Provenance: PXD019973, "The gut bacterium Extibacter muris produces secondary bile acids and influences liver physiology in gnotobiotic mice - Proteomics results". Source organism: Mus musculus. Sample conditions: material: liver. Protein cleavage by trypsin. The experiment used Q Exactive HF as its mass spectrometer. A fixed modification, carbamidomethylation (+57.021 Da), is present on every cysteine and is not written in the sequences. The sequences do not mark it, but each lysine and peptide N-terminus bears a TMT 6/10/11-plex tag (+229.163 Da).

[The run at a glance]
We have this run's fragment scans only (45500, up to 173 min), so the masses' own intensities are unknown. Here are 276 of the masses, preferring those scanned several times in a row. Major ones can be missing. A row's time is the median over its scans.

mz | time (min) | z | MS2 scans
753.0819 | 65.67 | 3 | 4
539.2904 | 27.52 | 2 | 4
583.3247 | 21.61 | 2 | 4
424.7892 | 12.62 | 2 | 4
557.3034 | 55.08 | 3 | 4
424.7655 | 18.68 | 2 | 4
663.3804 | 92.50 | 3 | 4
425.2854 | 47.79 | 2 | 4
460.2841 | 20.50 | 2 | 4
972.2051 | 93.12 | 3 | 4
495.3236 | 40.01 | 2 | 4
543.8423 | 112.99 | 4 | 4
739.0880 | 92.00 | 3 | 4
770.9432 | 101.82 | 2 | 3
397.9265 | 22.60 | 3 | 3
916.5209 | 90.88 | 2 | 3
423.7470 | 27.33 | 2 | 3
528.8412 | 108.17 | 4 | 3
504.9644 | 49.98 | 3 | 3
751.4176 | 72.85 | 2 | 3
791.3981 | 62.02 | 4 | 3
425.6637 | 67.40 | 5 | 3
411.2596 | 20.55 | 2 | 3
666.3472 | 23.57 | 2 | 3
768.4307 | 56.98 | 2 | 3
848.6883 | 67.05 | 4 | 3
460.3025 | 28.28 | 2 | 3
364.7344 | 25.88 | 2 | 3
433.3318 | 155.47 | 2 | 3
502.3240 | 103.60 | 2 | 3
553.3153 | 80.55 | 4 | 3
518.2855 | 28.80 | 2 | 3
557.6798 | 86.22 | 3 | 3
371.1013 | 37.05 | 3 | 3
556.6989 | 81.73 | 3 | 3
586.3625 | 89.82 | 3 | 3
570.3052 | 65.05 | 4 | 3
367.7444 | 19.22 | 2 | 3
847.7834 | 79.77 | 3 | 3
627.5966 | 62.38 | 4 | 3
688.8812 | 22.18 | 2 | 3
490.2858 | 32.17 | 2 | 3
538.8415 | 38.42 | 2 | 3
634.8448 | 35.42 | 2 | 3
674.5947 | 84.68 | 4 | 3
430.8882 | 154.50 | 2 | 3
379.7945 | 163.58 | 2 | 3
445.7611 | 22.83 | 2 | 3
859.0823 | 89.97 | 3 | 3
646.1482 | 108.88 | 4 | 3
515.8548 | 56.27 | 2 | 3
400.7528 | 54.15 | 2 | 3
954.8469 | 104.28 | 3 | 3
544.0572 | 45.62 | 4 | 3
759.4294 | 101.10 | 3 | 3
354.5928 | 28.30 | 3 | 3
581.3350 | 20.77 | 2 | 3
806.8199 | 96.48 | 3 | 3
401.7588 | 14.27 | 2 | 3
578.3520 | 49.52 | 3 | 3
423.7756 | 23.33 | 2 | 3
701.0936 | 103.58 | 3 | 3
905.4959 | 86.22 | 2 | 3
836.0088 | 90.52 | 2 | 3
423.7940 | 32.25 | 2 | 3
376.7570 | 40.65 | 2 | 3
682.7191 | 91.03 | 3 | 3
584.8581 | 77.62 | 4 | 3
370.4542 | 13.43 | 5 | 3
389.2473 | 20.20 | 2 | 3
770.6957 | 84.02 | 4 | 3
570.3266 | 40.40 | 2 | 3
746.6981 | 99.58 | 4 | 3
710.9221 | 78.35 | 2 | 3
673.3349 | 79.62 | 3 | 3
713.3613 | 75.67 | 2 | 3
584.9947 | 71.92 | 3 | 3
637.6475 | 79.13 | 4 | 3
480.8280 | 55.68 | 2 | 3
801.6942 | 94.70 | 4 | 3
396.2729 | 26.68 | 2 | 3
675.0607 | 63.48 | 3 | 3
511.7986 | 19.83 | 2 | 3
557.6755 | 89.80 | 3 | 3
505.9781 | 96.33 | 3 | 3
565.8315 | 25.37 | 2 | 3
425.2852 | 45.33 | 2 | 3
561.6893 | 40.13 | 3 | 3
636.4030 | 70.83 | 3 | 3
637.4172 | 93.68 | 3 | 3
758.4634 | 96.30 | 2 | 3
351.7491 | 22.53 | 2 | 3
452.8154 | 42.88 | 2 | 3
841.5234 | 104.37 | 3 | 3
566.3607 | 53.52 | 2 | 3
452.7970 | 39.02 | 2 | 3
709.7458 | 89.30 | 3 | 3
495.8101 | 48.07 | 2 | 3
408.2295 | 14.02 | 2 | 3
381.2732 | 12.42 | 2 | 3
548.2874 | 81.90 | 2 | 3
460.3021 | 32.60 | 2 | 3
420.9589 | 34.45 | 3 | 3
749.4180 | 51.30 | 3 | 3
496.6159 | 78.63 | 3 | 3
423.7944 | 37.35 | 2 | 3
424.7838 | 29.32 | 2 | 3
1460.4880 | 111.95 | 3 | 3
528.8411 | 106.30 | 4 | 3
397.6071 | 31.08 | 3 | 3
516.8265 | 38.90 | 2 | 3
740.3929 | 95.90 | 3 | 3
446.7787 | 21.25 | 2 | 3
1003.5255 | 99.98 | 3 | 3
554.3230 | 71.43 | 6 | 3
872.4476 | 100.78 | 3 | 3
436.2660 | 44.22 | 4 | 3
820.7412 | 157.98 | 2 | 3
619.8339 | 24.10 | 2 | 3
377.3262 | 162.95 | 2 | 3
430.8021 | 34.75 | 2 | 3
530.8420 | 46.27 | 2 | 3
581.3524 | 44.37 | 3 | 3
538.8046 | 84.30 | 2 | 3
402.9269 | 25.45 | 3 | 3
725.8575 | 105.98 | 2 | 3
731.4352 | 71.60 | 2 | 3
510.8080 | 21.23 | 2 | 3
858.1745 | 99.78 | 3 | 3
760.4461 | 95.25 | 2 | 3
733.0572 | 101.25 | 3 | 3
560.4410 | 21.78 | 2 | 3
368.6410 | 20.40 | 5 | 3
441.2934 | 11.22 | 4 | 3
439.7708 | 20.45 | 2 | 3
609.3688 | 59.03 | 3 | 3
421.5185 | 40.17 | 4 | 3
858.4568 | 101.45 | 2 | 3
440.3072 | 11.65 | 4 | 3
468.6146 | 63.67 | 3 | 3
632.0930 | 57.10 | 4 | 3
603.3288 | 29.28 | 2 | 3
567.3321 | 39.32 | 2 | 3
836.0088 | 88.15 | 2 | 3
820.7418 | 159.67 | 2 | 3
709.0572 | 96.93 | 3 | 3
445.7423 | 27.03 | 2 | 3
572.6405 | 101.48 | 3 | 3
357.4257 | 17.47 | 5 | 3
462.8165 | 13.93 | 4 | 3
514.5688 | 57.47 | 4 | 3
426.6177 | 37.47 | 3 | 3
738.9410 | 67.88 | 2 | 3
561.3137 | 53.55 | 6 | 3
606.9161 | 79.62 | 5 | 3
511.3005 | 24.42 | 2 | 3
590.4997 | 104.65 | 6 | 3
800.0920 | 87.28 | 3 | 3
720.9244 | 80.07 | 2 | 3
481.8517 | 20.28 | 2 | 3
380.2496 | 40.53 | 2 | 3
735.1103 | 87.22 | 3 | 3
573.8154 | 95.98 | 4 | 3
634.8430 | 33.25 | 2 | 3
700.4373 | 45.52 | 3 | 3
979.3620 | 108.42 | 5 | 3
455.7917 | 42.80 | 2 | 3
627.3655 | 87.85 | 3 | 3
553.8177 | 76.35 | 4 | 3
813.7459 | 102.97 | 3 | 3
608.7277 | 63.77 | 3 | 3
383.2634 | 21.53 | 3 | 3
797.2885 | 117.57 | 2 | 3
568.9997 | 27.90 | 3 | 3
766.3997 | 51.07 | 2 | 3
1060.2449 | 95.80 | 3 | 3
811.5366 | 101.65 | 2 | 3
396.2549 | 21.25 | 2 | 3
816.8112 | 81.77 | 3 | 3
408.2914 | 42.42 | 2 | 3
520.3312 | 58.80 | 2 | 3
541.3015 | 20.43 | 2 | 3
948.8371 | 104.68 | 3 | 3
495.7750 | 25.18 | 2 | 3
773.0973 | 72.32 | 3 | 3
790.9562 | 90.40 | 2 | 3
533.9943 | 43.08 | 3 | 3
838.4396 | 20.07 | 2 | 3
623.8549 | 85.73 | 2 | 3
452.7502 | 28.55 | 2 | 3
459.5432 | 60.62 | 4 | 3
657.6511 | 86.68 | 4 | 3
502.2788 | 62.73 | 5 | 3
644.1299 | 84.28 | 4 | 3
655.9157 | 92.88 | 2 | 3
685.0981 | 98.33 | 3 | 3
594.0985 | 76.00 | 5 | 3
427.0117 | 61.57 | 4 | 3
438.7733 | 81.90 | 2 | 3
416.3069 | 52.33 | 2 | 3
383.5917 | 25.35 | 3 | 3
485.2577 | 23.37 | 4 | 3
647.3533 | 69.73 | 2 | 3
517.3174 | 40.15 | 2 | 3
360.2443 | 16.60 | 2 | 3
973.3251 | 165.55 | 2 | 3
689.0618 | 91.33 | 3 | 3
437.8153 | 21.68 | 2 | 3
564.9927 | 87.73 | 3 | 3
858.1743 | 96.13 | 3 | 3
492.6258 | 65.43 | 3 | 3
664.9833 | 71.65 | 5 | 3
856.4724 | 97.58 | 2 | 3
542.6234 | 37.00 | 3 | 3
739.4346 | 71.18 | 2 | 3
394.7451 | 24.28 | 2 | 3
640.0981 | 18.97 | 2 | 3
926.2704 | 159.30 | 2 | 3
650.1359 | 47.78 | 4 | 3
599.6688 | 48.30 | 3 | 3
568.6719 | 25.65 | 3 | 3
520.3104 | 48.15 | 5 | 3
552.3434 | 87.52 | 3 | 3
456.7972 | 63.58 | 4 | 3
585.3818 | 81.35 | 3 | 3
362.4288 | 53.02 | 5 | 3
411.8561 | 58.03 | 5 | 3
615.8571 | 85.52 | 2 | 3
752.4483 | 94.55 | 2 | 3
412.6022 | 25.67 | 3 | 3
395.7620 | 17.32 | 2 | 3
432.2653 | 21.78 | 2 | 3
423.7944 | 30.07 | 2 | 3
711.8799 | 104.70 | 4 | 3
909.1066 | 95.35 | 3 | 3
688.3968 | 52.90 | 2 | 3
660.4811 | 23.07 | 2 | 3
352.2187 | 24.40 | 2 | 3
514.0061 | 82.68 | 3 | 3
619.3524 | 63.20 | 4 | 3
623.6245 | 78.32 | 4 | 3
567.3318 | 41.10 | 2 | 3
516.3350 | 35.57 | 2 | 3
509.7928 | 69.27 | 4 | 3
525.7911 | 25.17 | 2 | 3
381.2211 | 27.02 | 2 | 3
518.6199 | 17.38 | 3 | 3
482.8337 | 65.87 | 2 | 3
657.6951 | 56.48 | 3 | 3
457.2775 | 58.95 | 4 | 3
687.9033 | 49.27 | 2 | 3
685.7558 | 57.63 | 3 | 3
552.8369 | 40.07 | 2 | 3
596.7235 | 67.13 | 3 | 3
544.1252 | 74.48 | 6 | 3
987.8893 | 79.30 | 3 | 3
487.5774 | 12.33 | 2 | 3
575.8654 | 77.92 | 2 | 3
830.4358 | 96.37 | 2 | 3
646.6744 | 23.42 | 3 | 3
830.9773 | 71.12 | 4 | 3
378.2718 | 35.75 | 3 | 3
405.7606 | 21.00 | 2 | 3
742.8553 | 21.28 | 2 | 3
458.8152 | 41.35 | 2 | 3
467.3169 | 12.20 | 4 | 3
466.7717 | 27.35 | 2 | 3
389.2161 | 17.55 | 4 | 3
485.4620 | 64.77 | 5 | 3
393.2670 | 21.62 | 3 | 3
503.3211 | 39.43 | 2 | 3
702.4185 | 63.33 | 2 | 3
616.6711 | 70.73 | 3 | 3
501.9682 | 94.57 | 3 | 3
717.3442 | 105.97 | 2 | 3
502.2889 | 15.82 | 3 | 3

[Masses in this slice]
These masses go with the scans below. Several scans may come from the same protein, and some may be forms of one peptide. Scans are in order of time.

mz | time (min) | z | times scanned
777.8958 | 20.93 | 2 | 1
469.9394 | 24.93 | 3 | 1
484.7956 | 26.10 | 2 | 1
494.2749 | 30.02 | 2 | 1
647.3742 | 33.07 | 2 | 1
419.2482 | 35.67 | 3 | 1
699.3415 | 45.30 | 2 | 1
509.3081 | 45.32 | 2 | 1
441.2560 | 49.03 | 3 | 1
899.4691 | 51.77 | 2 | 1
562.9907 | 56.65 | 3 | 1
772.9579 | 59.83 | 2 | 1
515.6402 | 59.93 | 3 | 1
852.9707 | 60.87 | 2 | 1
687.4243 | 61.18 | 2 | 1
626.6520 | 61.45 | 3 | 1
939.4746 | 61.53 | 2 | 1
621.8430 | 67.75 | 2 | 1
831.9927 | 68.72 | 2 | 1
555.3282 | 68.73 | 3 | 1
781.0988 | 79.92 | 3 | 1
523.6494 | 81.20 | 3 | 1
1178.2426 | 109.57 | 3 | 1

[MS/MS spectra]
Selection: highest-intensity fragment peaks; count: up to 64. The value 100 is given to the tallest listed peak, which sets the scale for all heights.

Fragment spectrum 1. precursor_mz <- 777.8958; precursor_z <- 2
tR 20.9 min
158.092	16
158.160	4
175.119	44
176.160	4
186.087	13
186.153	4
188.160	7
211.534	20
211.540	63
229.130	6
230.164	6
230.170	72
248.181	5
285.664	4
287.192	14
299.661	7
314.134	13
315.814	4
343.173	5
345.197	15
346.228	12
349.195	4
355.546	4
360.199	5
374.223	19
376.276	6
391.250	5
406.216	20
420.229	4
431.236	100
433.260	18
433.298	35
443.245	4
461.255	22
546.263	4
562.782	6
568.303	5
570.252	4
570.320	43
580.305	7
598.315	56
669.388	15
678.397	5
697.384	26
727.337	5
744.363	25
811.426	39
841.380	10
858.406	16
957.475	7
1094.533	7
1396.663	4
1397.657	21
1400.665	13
Peaks accounted for:
m/z 175.119: y1
m/z 360.199: y3
m/z 431.236: y4
m/z 546.263: y5
m/z 744.363: y7
m/z 858.406: y8
m/z 957.475: y9
m/z 1094.533: y10
m/z 287.192: b1
m/z 374.223: b2
m/z 461.255: b3
m/z 598.315: b4
m/z 697.384: b5
m/z 811.426: b6
m/z 406.216: b6++
m/z 562.782: b9++
m/z 158.092: y1-NH3
m/z 229.130: y2-NH3
m/z 343.173: y3-NH3
m/z 727.337: y7-NH3
m/z 841.380: y8-NH3
m/z 443.245: b3-H2O
m/z 580.305: b4-H2O
m/z 346.228: a2
m/z 433.260: a3
m/z 570.320: a4
m/z 669.388: a5
m/z 186.087: int(AN)
m/z 314.134: int(PTD)
m/z 570.252: int(PTDANA)
m/z 230.170: cleaved tag
Sequence: GSSHVNPTDANAR (prob. 99%)
Source protein: Polymeric immunoglobulin receptor (Pigr, O70570)

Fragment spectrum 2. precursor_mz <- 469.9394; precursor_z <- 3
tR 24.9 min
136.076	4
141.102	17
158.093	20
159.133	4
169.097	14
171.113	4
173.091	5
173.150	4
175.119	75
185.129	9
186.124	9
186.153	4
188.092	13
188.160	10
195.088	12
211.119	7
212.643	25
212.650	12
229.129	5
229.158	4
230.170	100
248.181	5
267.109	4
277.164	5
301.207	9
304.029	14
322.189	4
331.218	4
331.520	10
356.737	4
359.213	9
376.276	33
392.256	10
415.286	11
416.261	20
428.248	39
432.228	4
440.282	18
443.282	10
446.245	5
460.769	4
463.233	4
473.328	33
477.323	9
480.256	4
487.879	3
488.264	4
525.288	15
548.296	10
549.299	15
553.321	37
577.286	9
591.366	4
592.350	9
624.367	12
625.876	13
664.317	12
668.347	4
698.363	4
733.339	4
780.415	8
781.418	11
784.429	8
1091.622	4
Peaks accounted for:
m/z 175.119: y1
m/z 416.261: y4
m/z 553.321: y5
m/z 277.164: y5++
m/z 668.347: y6
m/z 301.207: b1
m/z 229.158: b2++
m/z 428.248: b6++
m/z 525.288: b8++
m/z 158.093: y1-NH3
m/z 229.129: y2-NH3
m/z 440.282: b2-NH3
m/z 624.367: b4-NH3
m/z 488.264: b7-NH3++
m/z 230.170: cleaved tag
Sequence: ARPSVDHGLAR (prob. 99%)
Source protein: 2-oxoadipate dehydrogenase complex component E1 (Dhtkd1, A2ATU0)

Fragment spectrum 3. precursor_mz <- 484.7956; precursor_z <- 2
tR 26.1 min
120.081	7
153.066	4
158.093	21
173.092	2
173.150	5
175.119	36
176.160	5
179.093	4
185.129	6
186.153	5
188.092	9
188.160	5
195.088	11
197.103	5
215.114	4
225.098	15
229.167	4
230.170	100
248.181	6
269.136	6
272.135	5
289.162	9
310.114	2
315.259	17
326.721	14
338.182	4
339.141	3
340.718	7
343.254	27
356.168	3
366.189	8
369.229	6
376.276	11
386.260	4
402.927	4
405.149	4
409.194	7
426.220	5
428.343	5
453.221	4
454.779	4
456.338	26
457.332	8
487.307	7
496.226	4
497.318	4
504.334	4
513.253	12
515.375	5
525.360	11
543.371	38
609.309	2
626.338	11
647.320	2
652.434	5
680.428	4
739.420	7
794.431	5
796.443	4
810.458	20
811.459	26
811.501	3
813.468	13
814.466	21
Peaks accounted for:
m/z 175.119: y1
m/z 289.162: y3
m/z 426.220: y4
m/z 513.253: y5
m/z 626.338: y6
m/z 343.254: b1
m/z 456.338: b2
m/z 543.371: b3
m/z 680.428: b4
m/z 340.718: b4++
m/z 369.229: b5++
m/z 158.093: y1-NH3
m/z 215.114: y2-NH3
m/z 272.135: y3-NH3
m/z 409.194: y4-NH3
m/z 496.226: y5-NH3
m/z 609.309: y6-NH3
m/z 525.360: b3-H2O
m/z 315.259: a1
m/z 428.343: a2
m/z 515.375: a3
m/z 652.434: a4
m/z 338.182: int(LSH)
m/z 339.141: int(SHGG)
m/z 230.170: cleaved tag
Sequence: LLSHGGR (prob. 99%)
Source protein: Quinone oxidoreductase (Cryz, P47199)

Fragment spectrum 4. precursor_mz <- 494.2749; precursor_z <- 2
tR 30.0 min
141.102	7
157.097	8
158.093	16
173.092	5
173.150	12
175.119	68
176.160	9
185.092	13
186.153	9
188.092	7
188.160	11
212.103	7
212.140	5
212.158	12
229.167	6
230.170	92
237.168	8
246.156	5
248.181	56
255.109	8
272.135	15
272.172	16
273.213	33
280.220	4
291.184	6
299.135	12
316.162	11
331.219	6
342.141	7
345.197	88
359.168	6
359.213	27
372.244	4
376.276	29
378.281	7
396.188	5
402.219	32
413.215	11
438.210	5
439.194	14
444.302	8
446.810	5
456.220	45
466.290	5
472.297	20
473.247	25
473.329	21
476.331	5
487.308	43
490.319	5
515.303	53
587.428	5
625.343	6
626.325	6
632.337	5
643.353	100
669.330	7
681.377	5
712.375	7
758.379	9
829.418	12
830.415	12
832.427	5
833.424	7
Peaks accounted for:
m/z 175.119: y1
m/z 473.247: y4
m/z 643.353: y6
m/z 345.197: b1
m/z 402.219: b2
m/z 515.303: b3
m/z 158.093: y1-NH3
m/z 272.135: y2-NH3
m/z 359.168: y3-NH3
m/z 456.220: y4-NH3
m/z 625.343: y6-H2O
m/z 626.325: y6-NH3
m/z 681.377: b5-H2O
m/z 487.308: a3
m/z 157.097: int(PS-CO)
m/z 185.092: int(PS)
m/z 299.135: int(PSN)
m/z 230.170: cleaved tag
Sequence: N[+0.9840]GIPSNR (prob. 90%)
Source protein: Acyl-protein thioesterase 1 (Lypla1, P97823)

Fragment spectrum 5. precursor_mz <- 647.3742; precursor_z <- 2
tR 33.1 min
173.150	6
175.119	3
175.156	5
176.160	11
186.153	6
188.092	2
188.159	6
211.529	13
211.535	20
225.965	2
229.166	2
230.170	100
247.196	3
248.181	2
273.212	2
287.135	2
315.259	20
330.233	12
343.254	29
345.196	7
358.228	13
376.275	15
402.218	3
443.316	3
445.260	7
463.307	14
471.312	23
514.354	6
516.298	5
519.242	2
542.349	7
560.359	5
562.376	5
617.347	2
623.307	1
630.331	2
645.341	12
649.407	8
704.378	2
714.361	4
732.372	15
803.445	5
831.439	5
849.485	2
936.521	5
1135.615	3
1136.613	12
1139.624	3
Peaks accounted for:
m/z 376.275: y1
m/z 463.307: y2
m/z 562.376: y3
m/z 649.407: y4
m/z 849.485: y6
m/z 936.521: y7
m/z 358.228: b1
m/z 445.260: b2
m/z 516.298: b3
m/z 645.341: b4
m/z 732.372: b5
m/z 831.439: b6
m/z 714.361: b5-H2O
m/z 330.233: a1
m/z 617.347: a4
m/z 704.378: a5
m/z 803.445: a6
m/z 230.170: cleaved tag
Sequence: QSAESVSK (prob. 99%)
Source protein: Mitochondrial import inner membrane translocase subunit TIM44 (Timm44, O35857)

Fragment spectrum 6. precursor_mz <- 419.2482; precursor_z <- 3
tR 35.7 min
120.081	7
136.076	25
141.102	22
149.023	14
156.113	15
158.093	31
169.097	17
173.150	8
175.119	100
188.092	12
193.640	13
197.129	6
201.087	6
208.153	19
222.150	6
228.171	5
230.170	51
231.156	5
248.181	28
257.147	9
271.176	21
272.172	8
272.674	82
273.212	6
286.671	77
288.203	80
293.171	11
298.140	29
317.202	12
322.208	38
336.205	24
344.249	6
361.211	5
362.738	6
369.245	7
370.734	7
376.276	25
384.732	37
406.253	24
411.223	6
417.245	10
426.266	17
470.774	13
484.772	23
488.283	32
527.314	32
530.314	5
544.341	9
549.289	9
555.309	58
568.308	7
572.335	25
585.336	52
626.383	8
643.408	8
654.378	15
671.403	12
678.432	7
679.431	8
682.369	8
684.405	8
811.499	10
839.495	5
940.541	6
Peaks accounted for:
m/z 175.119: y1
m/z 288.203: y2
m/z 417.245: y3
m/z 488.283: y4
m/z 585.336: y5
m/z 293.171: y5++
m/z 684.405: y6
m/z 193.640: b1++
m/z 222.150: b2++
m/z 572.335: b3
m/z 286.671: b3++
m/z 671.403: b4
m/z 336.205: b4++
m/z 384.732: b5++
m/z 839.495: b6
m/z 484.772: b7++
m/z 158.093: y1-NH3
m/z 271.176: y2-NH3
m/z 568.308: y5-NH3
m/z 426.266: b2-NH3
m/z 555.309: b3-NH3
m/z 654.378: b4-NH3
m/z 544.341: a3
m/z 643.408: a4
m/z 811.499: a6
m/z 141.102: int(PA-CO)
m/z 169.097: int(PA)
m/z 197.129: int(VP)
m/z 201.087: int(AE)
m/z 298.140: int(PAE)
m/z 411.223: int(PAEL)
m/z 230.170: cleaved tag
Sequence: RGEVPAELR (prob. 99%)
Source protein: NSFL1 cofactor p47 (Nsfl1c, Q9CZ44)

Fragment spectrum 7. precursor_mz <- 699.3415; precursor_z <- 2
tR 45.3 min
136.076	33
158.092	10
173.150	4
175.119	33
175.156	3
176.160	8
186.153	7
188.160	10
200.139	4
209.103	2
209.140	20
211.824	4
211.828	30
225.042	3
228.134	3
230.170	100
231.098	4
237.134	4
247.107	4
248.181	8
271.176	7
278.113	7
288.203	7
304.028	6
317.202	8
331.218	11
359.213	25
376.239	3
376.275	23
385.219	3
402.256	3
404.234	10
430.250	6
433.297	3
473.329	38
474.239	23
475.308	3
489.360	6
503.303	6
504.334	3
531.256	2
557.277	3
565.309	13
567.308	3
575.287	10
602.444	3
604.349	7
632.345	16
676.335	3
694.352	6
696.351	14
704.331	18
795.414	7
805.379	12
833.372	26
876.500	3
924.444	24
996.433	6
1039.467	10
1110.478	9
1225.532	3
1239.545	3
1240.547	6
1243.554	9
Peaks accounted for:
m/z 175.119: y1
m/z 288.203: y2
m/z 565.309: y4
m/z 694.352: y5
m/z 924.444: y7
m/z 1039.467: y8
m/z 359.213: b1
m/z 474.239: b2
m/z 575.287: b3
m/z 704.331: b4
m/z 833.372: b5
m/z 996.433: b6
m/z 1110.478: b7
m/z 158.092: y1-NH3
m/z 271.176: y2-NH3
m/z 385.219: y3-NH3
m/z 676.335: y5-H2O
m/z 805.379: y6-H2O
m/z 557.277: b3-H2O
m/z 331.218: a1
m/z 200.139: int(NL-CO)
m/z 228.134: int(NL)
m/z 231.098: int(TE)
m/z 278.113: int(YN)
m/z 136.076: immonium Y
m/z 230.170: cleaved tag
Sequence: EDTEEYNLR (prob. 99%)
Source protein: Heterogeneous nuclear ribonucleoprotein A3 (Hnrnpa3, Q8BG05)

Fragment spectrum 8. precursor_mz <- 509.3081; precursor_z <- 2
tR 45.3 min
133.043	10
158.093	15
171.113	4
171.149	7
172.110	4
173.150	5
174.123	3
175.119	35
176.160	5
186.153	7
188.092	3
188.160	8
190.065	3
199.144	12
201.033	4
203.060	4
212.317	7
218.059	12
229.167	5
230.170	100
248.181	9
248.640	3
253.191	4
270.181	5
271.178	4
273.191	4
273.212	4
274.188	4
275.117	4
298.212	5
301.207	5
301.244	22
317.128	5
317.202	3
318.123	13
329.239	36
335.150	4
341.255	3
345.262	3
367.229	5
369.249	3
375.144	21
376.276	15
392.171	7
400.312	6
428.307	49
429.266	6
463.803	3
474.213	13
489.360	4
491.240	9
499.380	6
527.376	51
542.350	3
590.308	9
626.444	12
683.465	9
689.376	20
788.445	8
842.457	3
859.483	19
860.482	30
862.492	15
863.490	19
Peaks accounted for:
m/z 175.119: y1
m/z 335.150: y2
m/z 392.171: y3
m/z 491.240: y4
m/z 590.308: y5
m/z 689.376: y6
m/z 329.239: b1
m/z 428.307: b2
m/z 527.376: b3
m/z 626.444: b4
m/z 683.465: b5
m/z 158.093: y1-NH3
m/z 318.123: y2-NH3
m/z 375.144: y3-NH3
m/z 474.213: y4-NH3
m/z 301.244: a1
m/z 400.312: a2
m/z 499.380: a3
m/z 171.149: int(VV-CO)
m/z 190.065: int(GC-CO)
m/z 199.144: int(VV)
m/z 218.059: int(GC)
m/z 298.212: int(VVV)
m/z 317.128: int(VGC)
m/z 133.043: immonium C(cam)
m/z 230.170: cleaved tag
Sequence: VVVVGCR (prob. 99%)
Source protein: Quinone oxidoreductase (Cryz, P47199)

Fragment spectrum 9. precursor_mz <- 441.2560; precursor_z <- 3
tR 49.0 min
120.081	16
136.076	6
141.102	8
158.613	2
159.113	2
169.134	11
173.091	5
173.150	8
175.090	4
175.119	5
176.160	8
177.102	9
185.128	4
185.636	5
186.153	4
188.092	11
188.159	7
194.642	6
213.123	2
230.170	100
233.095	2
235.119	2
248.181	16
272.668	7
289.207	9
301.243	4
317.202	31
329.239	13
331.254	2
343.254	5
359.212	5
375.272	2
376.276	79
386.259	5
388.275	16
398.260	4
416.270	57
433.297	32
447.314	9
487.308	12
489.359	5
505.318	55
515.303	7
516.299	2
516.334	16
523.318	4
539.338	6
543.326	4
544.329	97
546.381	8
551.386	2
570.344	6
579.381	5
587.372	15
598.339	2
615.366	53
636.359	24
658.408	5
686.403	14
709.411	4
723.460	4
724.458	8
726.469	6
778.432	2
Peaks accounted for:
m/z 376.276: y1
m/z 505.318: y2
m/z 636.359: y3
m/z 778.432: y5
m/z 317.202: b1
m/z 416.270: b2
m/z 544.329: b3
m/z 615.366: b4
m/z 686.403: b5
m/z 487.308: y2-H2O
m/z 398.260: b2-H2O
m/z 598.339: b4-NH3
m/z 289.207: a1
m/z 388.275: a2
m/z 516.334: a3
m/z 587.372: a4
m/z 658.408: a5
m/z 230.170: cleaved tag
Sequence: SVQAAMEK (prob. 99%)
Source protein: Delta(3,5)-Delta(2,4)-dienoyl-CoA isomerase, mitochondrial (Ech1, O35459)

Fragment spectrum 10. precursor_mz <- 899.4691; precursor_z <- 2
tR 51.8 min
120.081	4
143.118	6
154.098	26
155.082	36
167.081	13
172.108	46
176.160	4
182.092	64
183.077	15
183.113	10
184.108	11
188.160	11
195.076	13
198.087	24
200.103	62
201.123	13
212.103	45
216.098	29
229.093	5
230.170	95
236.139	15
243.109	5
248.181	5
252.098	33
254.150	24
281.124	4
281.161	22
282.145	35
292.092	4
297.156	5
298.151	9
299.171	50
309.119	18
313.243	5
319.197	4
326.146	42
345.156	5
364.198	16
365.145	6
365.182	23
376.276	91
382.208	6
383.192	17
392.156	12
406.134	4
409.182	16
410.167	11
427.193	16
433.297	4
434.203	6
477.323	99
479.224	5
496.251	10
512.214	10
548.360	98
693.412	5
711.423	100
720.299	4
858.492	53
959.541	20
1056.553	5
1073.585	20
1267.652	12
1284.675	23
Peaks accounted for: no assignments
Sequence: no confident match

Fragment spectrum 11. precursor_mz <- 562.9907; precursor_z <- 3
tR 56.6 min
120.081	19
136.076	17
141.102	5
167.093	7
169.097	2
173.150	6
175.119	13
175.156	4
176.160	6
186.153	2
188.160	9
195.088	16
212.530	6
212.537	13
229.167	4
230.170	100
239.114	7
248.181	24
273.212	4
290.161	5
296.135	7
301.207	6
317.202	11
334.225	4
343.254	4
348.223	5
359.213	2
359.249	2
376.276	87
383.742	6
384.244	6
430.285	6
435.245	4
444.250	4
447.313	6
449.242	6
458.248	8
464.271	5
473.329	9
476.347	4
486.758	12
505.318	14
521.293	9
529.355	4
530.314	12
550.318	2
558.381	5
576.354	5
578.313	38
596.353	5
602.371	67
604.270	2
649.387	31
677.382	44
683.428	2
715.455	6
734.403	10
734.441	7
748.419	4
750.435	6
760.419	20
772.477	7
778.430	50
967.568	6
Peaks accounted for:
m/z 376.276: y1
m/z 505.318: y2
m/z 602.371: y3
m/z 715.455: y4
m/z 772.477: y5
m/z 317.202: b1
m/z 464.271: b2
m/z 521.293: b3
m/z 578.313: b4
m/z 677.382: b5
m/z 778.430: b6
m/z 458.248: b7++
m/z 486.758: b8++
m/z 359.249: y1-NH3
m/z 760.419: b6-H2O
m/z 449.242: b7-H2O++
m/z 550.318: a4
m/z 649.387: a5
m/z 750.435: a6
m/z 167.093: int(HG-CO)
m/z 195.088: int(HG)
m/z 239.114: int(TH)
m/z 296.135: int(THG)
m/z 120.081: immonium F
m/z 230.170: cleaved tag
Sequence: SFGGVTHGLPEK (prob. 99%)
Source protein: Very long-chain specific acyl-CoA dehydrogenase, mitochondrial (Acadvl, P50544)

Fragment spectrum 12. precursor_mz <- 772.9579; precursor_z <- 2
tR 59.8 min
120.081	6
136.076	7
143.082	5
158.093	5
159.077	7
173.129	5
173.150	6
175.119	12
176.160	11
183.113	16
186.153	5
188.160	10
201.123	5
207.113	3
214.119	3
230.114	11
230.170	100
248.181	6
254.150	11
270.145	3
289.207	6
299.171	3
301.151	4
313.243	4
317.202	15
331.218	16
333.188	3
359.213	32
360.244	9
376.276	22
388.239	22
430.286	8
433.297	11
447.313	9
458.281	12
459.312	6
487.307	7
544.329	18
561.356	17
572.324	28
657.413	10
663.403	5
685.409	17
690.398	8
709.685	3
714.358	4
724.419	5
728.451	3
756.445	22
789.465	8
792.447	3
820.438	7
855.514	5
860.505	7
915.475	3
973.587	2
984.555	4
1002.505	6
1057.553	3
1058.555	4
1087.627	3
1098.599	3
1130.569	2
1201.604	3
Peaks accounted for:
m/z 376.276: y1
m/z 447.313: y2
m/z 561.356: y3
m/z 690.398: y4
m/z 789.465: y5
m/z 860.505: y6
m/z 973.587: y7
m/z 1087.627: y8
m/z 359.213: b1
m/z 458.281: b2
m/z 572.324: b3
m/z 685.409: b4
m/z 756.445: b5
m/z 855.514: b6
m/z 984.555: b7
m/z 1098.599: b8
m/z 331.218: a1
m/z 430.286: a2
m/z 657.413: a4
m/z 728.451: a5
m/z 299.171: int(NLA)
m/z 230.170: cleaved tag
Sequence: EVNLAVENAK (prob. 99%)
Source protein: 4-trimethylaminobutyraldehyde dehydrogenase (Aldh9a1, Q9JLJ2)

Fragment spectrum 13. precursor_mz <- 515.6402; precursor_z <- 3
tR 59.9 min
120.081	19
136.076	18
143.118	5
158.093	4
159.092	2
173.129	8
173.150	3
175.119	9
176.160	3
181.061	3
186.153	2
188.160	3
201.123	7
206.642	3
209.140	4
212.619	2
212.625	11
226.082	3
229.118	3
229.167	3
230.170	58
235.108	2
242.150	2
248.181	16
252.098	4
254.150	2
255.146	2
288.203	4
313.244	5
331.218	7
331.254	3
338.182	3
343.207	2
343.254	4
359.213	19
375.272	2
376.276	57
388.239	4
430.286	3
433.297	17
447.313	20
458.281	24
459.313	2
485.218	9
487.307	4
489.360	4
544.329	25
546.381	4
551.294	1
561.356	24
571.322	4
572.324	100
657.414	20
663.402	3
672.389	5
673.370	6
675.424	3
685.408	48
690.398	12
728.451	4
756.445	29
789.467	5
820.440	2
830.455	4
The same neutral mass as scan 12, in a different charge state and at about the same time. The peaks in common include scan 12's b3, b4, b5, y1, y2, y3, y4 and y5.
Peaks accounted for:
m/z 376.276: y1
m/z 447.313: y2
m/z 561.356: y3
m/z 690.398: y4
m/z 789.467: y5
m/z 359.213: b1
m/z 458.281: b2
m/z 572.324: b3
m/z 685.408: b4
m/z 756.445: b5
m/z 672.389: y4-H2O
m/z 673.370: y4-NH3
m/z 331.218: a1
m/z 430.286: a2
m/z 657.414: a4
m/z 728.451: a5
m/z 201.123: int(VE-CO)
m/z 229.118: int(VE)
m/z 230.170: cleaved tag
Sequence: EVNLAVENAK (prob. 99%)
Source protein: 4-trimethylaminobutyraldehyde dehydrogenase (Aldh9a1, Q9JLJ2)

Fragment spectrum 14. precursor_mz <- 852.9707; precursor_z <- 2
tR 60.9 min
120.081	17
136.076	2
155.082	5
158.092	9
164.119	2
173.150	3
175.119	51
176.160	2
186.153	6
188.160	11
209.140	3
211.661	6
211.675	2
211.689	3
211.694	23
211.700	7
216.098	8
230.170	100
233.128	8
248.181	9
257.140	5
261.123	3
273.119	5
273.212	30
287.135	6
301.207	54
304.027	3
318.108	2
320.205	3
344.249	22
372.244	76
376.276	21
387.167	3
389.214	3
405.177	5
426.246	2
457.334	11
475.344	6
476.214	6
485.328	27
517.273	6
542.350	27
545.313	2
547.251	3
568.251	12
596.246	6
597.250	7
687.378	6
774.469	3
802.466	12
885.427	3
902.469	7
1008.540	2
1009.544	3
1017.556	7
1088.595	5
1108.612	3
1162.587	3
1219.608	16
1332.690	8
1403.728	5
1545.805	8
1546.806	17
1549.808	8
Peaks accounted for: no assignments
Sequence: unknown

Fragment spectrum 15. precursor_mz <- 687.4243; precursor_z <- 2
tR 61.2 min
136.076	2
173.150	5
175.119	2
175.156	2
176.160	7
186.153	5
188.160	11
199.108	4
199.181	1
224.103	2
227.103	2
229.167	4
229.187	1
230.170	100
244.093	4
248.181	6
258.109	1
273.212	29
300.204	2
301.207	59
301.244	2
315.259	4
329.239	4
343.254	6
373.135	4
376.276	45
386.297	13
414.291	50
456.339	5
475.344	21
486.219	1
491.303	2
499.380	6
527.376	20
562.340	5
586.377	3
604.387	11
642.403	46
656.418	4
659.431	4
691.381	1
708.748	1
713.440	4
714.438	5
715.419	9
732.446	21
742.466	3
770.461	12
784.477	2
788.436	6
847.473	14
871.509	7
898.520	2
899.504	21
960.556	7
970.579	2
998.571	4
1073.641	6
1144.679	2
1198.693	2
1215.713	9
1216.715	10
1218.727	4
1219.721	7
Peaks accounted for:
m/z 376.276: y1
m/z 475.344: y2
m/z 604.387: y3
m/z 732.446: y4
m/z 847.473: y5
m/z 960.556: y6
m/z 1073.641: y7
m/z 301.207: b1
m/z 414.291: b2
m/z 527.376: b3
m/z 642.403: b4
m/z 770.461: b5
m/z 899.504: b6
m/z 998.571: b7
m/z 586.377: y3-H2O
m/z 714.438: y4-H2O
m/z 715.419: y4-NH3
m/z 273.212: a1
m/z 386.297: a2
m/z 499.380: a3
m/z 742.466: a5
m/z 871.509: a6
m/z 970.579: a7
m/z 244.093: int(DQ)
m/z 258.109: int(QE)
m/z 373.135: int(DQE)
m/z 486.219: int(IDQE)
m/z 230.170: cleaved tag
Sequence: ALIDQEVK (prob. 99%)
Source protein: Acyl-protein thioesterase 1 (Lypla1, P97823)

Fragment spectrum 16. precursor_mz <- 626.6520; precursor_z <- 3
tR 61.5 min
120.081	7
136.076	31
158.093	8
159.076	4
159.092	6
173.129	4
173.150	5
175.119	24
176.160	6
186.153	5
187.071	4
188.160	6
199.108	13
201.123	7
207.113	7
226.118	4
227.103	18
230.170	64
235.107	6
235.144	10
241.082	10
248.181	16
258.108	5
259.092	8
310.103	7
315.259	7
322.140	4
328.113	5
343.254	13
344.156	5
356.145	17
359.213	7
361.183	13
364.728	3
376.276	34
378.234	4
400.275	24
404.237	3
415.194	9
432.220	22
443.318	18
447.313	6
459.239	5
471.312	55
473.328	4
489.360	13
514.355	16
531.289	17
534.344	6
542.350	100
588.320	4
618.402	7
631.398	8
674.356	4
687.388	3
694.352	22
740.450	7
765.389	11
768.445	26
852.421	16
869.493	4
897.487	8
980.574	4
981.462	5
Peaks accounted for:
m/z 175.119: y1
m/z 361.183: y3
m/z 432.220: y4
m/z 531.289: y5
m/z 694.352: y6
m/z 765.389: y7
m/z 852.421: y8
m/z 981.462: y9
m/z 343.254: b1
m/z 400.275: b2
m/z 471.312: b3
m/z 542.350: b4
m/z 768.445: b6
m/z 897.487: b7
m/z 158.093: y1-NH3
m/z 344.156: y3-NH3
m/z 415.194: y4-NH3
m/z 315.259: a1
m/z 443.318: a3
m/z 514.355: a4
m/z 740.450: a6
m/z 869.493: a7
m/z 159.076: int(SA)
m/z 187.071: int(GE)
m/z 199.108: int(PE-CO)
m/z 207.113: int(AY-CO)
m/z 227.103: int(PE)
m/z 235.107: int(AY)
m/z 241.082: int(EE-H2O)
m/z 258.108: int(AGE)
m/z 259.092: int(EE)
m/z 322.140: int(SAY)
m/z 356.145: int(PEE)
m/z 136.076: immonium Y
m/z 230.170: cleaved tag
Sequence: LGAAPEEESAYVAGER (prob. 99%)
Source protein: NSFL1 cofactor p47 (Nsfl1c, Q9CZ44)
Likely co-fragmented peptide: GEATVSFDDPPSAK/3 at m/z 627.00, with y1 376.276, y2 447.313, y3 534.344, b4 588.320, y4 631.398, b5 687.388

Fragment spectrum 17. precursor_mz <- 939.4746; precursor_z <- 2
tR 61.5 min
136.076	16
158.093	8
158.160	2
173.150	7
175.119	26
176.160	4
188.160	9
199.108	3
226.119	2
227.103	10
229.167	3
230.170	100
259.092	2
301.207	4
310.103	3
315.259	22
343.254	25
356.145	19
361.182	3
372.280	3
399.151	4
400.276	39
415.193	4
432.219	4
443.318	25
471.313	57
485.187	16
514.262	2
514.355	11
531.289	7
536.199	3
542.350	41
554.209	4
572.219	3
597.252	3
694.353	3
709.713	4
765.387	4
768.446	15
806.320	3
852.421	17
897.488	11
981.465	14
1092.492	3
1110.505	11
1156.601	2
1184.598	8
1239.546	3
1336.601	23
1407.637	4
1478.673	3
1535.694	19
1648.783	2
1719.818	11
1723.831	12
Same neutral mass as scan 16, at another charge and at about the same time. The peaks in common include scan 16's y1, y3, y4, y5, y6, y7, y8 and y9.
Peaks accounted for:
m/z 175.119: y1
m/z 361.182: y3
m/z 432.219: y4
m/z 531.289: y5
m/z 694.353: y6
m/z 765.387: y7
m/z 852.421: y8
m/z 981.465: y9
m/z 1110.505: y10
m/z 1239.546: y11
m/z 1336.601: y12
m/z 1407.637: y13
m/z 1478.673: y14
m/z 1535.694: y15
m/z 343.254: b1
m/z 400.276: b2
m/z 471.313: b3
m/z 542.350: b4
m/z 768.446: b6
m/z 897.488: b7
m/z 1184.598: b10
m/z 158.093: y1-NH3
m/z 415.193: y4-NH3
m/z 514.262: y5-NH3
m/z 1092.492: y10-H2O
m/z 315.259: a1
m/z 372.280: a2
m/z 443.318: a3
m/z 514.355: a4
m/z 1156.601: a10
m/z 199.108: int(PE-CO)
m/z 227.103: int(PE)
m/z 259.092: int(EE)
m/z 356.145: int(PEE)
m/z 485.187: int(PEEE)
m/z 572.219: int(PEEES)
m/z 136.076: immonium Y
m/z 230.170: cleaved tag
Sequence: LGAAPEEESAYVAGER (prob. 99%)
Source protein: NSFL1 cofactor p47 (Nsfl1c, Q9CZ44)

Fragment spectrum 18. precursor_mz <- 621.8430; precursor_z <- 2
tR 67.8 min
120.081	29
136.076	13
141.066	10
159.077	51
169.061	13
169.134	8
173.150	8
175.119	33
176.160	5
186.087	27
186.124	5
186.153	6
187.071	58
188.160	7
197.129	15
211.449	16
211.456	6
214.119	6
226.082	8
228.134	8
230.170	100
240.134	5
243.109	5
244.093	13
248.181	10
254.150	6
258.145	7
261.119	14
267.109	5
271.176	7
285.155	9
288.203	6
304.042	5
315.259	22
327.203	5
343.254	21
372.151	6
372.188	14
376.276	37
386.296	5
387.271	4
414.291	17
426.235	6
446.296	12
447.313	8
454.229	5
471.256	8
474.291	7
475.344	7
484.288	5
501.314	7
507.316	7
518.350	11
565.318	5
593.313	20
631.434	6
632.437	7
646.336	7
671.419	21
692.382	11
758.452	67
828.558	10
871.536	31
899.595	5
Peaks accounted for: no assignments
Sequence: unidentified

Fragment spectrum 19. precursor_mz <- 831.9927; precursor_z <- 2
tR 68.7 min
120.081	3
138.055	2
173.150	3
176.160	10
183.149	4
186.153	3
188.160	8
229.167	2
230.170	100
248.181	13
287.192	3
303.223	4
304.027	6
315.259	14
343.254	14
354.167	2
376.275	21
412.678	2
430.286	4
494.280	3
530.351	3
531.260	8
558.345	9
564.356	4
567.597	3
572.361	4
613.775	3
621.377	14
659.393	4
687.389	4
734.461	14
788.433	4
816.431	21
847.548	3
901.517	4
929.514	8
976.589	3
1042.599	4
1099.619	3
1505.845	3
Peaks accounted for:
m/z 376.275: y1
m/z 564.356: y3
m/z 621.377: y4
m/z 734.461: y5
m/z 847.548: y6
m/z 976.589: y7
m/z 343.254: b1
m/z 430.286: b2
m/z 558.345: b3
m/z 687.389: b4
m/z 816.431: b5
m/z 929.514: b6
m/z 1042.599: b7
m/z 1099.619: b8
m/z 315.259: a1
m/z 530.351: a3
m/z 659.393: a4
m/z 788.433: a5
m/z 901.517: a6
m/z 230.170: cleaved tag
Sequence: LSQEEILGSTK (prob. 90%)
Source protein: Kinesin light chain 4 (Klc4, Q9DBS5)

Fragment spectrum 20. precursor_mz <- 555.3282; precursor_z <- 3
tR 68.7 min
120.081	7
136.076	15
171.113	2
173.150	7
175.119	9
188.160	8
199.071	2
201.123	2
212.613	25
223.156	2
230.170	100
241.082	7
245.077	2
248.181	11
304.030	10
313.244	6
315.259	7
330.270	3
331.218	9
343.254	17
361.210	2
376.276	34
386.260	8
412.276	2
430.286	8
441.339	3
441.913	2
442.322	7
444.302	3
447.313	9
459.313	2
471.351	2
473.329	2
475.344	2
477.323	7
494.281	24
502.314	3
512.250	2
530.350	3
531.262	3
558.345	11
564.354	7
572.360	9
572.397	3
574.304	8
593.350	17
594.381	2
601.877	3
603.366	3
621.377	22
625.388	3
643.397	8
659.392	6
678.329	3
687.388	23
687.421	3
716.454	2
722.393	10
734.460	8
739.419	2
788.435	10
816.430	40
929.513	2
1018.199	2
Peaks accounted for:
m/z 376.276: y1
m/z 477.323: y2
m/z 564.354: y3
m/z 621.377: y4
m/z 734.460: y5
m/z 343.254: b1
m/z 430.286: b2
m/z 558.345: b3
m/z 687.388: b4
m/z 816.430: b5
m/z 929.513: b6
m/z 459.313: y2-H2O
m/z 603.366: y4-H2O
m/z 716.454: y5-H2O
m/z 412.276: b2-H2O
m/z 315.259: a1
m/z 530.350: a3
m/z 659.392: a4
m/z 788.435: a5
m/z 230.170: cleaved tag
Sequence: LSQEEILGSTK picked at isotope +1 (prob. 99%)
Source protein: Kinesin light chain 4 (Klc4, Q9DBS5)

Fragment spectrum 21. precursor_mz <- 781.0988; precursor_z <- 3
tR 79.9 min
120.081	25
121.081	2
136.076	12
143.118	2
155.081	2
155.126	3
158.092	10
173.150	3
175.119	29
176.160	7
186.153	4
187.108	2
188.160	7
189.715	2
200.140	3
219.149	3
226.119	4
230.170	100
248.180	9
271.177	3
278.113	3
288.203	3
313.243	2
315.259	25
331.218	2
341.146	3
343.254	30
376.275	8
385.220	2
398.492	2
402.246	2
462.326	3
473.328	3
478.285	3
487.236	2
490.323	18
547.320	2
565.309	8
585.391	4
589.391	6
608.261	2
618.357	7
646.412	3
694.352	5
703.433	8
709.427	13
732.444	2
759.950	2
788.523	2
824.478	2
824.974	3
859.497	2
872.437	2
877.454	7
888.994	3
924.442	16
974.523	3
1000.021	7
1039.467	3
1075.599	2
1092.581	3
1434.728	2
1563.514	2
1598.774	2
Relative to scan 7, the neutral mass is about 943.61 Da heavier. Recurring here: that scan's y1, y2, y4, y5, y7 and y8.
Peaks accounted for:
m/z 175.119: y1
m/z 288.203: y2
m/z 402.246: y3
m/z 565.309: y4
m/z 694.352: y5
m/z 924.442: y7
m/z 1039.467: y8
m/z 1000.021: y15++
m/z 343.254: b1
m/z 490.323: b2
m/z 589.391: b3
m/z 646.412: b4
m/z 703.433: b5
m/z 709.427: b9++
m/z 759.950: b10++
m/z 824.478: b11++
m/z 888.994: b12++
m/z 158.092: y1-NH3
m/z 271.177: y2-NH3
m/z 385.220: y3-NH3
m/z 315.259: a1
m/z 462.326: a2
m/z 278.113: int(YN)
m/z 585.391: int(GGIK)
m/z 120.081: immonium F
m/z 136.076: immonium Y
m/z 230.170: cleaved tag
m/z 824.974: b11++ isotope
Sequence: IFVGGIKEDTEEYNLR (prob. 99%)
Source protein: Heterogeneous nuclear ribonucleoprotein A3 (Hnrnpa3, Q8BG05)

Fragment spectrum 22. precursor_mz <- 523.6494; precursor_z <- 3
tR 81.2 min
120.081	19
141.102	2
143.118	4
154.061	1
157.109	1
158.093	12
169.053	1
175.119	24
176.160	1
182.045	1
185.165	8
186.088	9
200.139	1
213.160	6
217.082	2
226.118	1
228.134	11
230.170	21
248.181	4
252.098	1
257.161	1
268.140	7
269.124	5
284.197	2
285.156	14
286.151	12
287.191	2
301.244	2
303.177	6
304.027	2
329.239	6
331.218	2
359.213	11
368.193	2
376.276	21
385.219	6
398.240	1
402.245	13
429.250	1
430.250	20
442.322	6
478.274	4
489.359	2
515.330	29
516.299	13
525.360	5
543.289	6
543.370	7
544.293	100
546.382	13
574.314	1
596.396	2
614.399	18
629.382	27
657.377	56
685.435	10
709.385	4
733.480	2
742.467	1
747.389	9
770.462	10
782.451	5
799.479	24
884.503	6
Peaks accounted for:
m/z 175.119: y1
m/z 303.177: y2
m/z 402.245: y3
m/z 515.330: y4
m/z 614.399: y5
m/z 685.435: y6
m/z 799.479: y7
m/z 359.213: b1
m/z 430.250: b2
m/z 544.293: b3
m/z 657.377: b4
m/z 770.462: b5
m/z 884.503: b6
m/z 157.109: y1-H2O
m/z 158.093: y1-NH3
m/z 286.151: y2-NH3
m/z 385.219: y3-NH3
m/z 782.451: y7-NH3
m/z 331.218: a1
m/z 516.299: a3
m/z 629.382: a4
m/z 742.467: a5
m/z 185.165: int(VI-CO)
m/z 186.088: int(AN)
m/z 200.139: int(NL-CO)
m/z 213.160: int(VI)
m/z 228.134: int(NL)
m/z 284.197: int(AVI)
m/z 285.156: int(NAV)
m/z 398.240: int(LNAV)
m/z 230.170: cleaved tag
Sequence: EANLLNAVIVQR (prob. 99%)
Source protein: NSFL1 cofactor p47 (Nsfl1c, Q9CZ44)

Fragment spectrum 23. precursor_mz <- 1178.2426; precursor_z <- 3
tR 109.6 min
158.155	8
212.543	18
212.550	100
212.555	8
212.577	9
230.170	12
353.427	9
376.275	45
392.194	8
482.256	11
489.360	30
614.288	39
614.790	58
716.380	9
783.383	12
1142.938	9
Peaks accounted for:
m/z 376.275: y1
m/z 489.360: y2
m/z 482.256: b2
m/z 783.383: b5
m/z 392.194: b5++
m/z 614.288: b9++
m/z 230.170: cleaved tag
m/z 614.790: b9++ isotope
Sequence: DHSVDESLDYMATWNMSMLQTQDIIK picked at isotope +3 (prob. 55%)
Source protein: Delta(3,5)-Delta(2,4)-dienoyl-CoA isomerase, mitochondrial (Ech1, O35459), if the peptide is right

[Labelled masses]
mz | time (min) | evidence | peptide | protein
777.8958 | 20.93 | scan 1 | GSSHVNPTDANAR | Pigr
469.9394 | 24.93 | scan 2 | ARPSVDHGLAR | Dhtkd1
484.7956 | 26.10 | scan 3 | LLSHGGR | Cryz
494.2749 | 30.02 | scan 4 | N[+0.9840]GIPSNR | Lypla1
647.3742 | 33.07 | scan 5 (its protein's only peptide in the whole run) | QSAESVSK | Timm44 (rests on one peptide)
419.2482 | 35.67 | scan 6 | RGEVPAELR | Nsfl1c
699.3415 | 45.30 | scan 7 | EDTEEYNLR | Hnrnpa3
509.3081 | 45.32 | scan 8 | VVVVGCR | Cryz
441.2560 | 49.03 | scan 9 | SVQAAMEK | Ech1
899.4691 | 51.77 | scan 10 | not assigned | -
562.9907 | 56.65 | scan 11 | SFGGVTHGLPEK | Acadvl
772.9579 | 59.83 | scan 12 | EVNLAVENAK | Aldh9a1
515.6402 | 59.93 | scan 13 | EVNLAVENAK | Aldh9a1
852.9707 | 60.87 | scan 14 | not assigned | -
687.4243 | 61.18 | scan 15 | ALIDQEVK | Lypla1
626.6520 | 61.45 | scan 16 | LGAAPEEESAYVAGER | Nsfl1c
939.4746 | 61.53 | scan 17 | LGAAPEEESAYVAGER | Nsfl1c
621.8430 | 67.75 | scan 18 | not assigned | -
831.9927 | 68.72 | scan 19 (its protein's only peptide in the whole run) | LSQEEILGSTK | Klc4 (rests on one peptide)
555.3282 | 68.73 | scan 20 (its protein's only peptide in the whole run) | LSQEEILGSTK picked at isotope +1 | Klc4 (rests on one peptide)
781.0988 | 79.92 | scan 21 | IFVGGIKEDTEEYNLR | Hnrnpa3
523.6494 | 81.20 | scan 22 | EANLLNAVIVQR | Nsfl1c
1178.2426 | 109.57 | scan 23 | DHSVDESLDYMATWNMSMLQTQDIIK picked at isotope +3 (uncertain) | Ech1, if the peptide is right

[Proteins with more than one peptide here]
- Scans 3 and 8: 2 peptides of Quinone oxidoreductase (Cryz, P47199). These scans cover residues 238-251 of its 331 residues.
- Scans 4 and 15: 2 peptides of Acyl-protein thioesterase 1 (Lypla1, P97823). These scans cover residues 98-112 of its 230 residues.
- Scans 6, 16, 17 and 22: 3 peptides of NSFL1 cofactor p47 (Nsfl1c, Q9CZ44). These scans cover residues 157-172, 215-223 and 357-368 of its 370 residues.
- Scans 7 and 21: 2 peptides of Heterogeneous nuclear ribonucleoprotein A3 (Hnrnpa3, Q8BG05). These scans cover residues 128-143 of its 379 residues.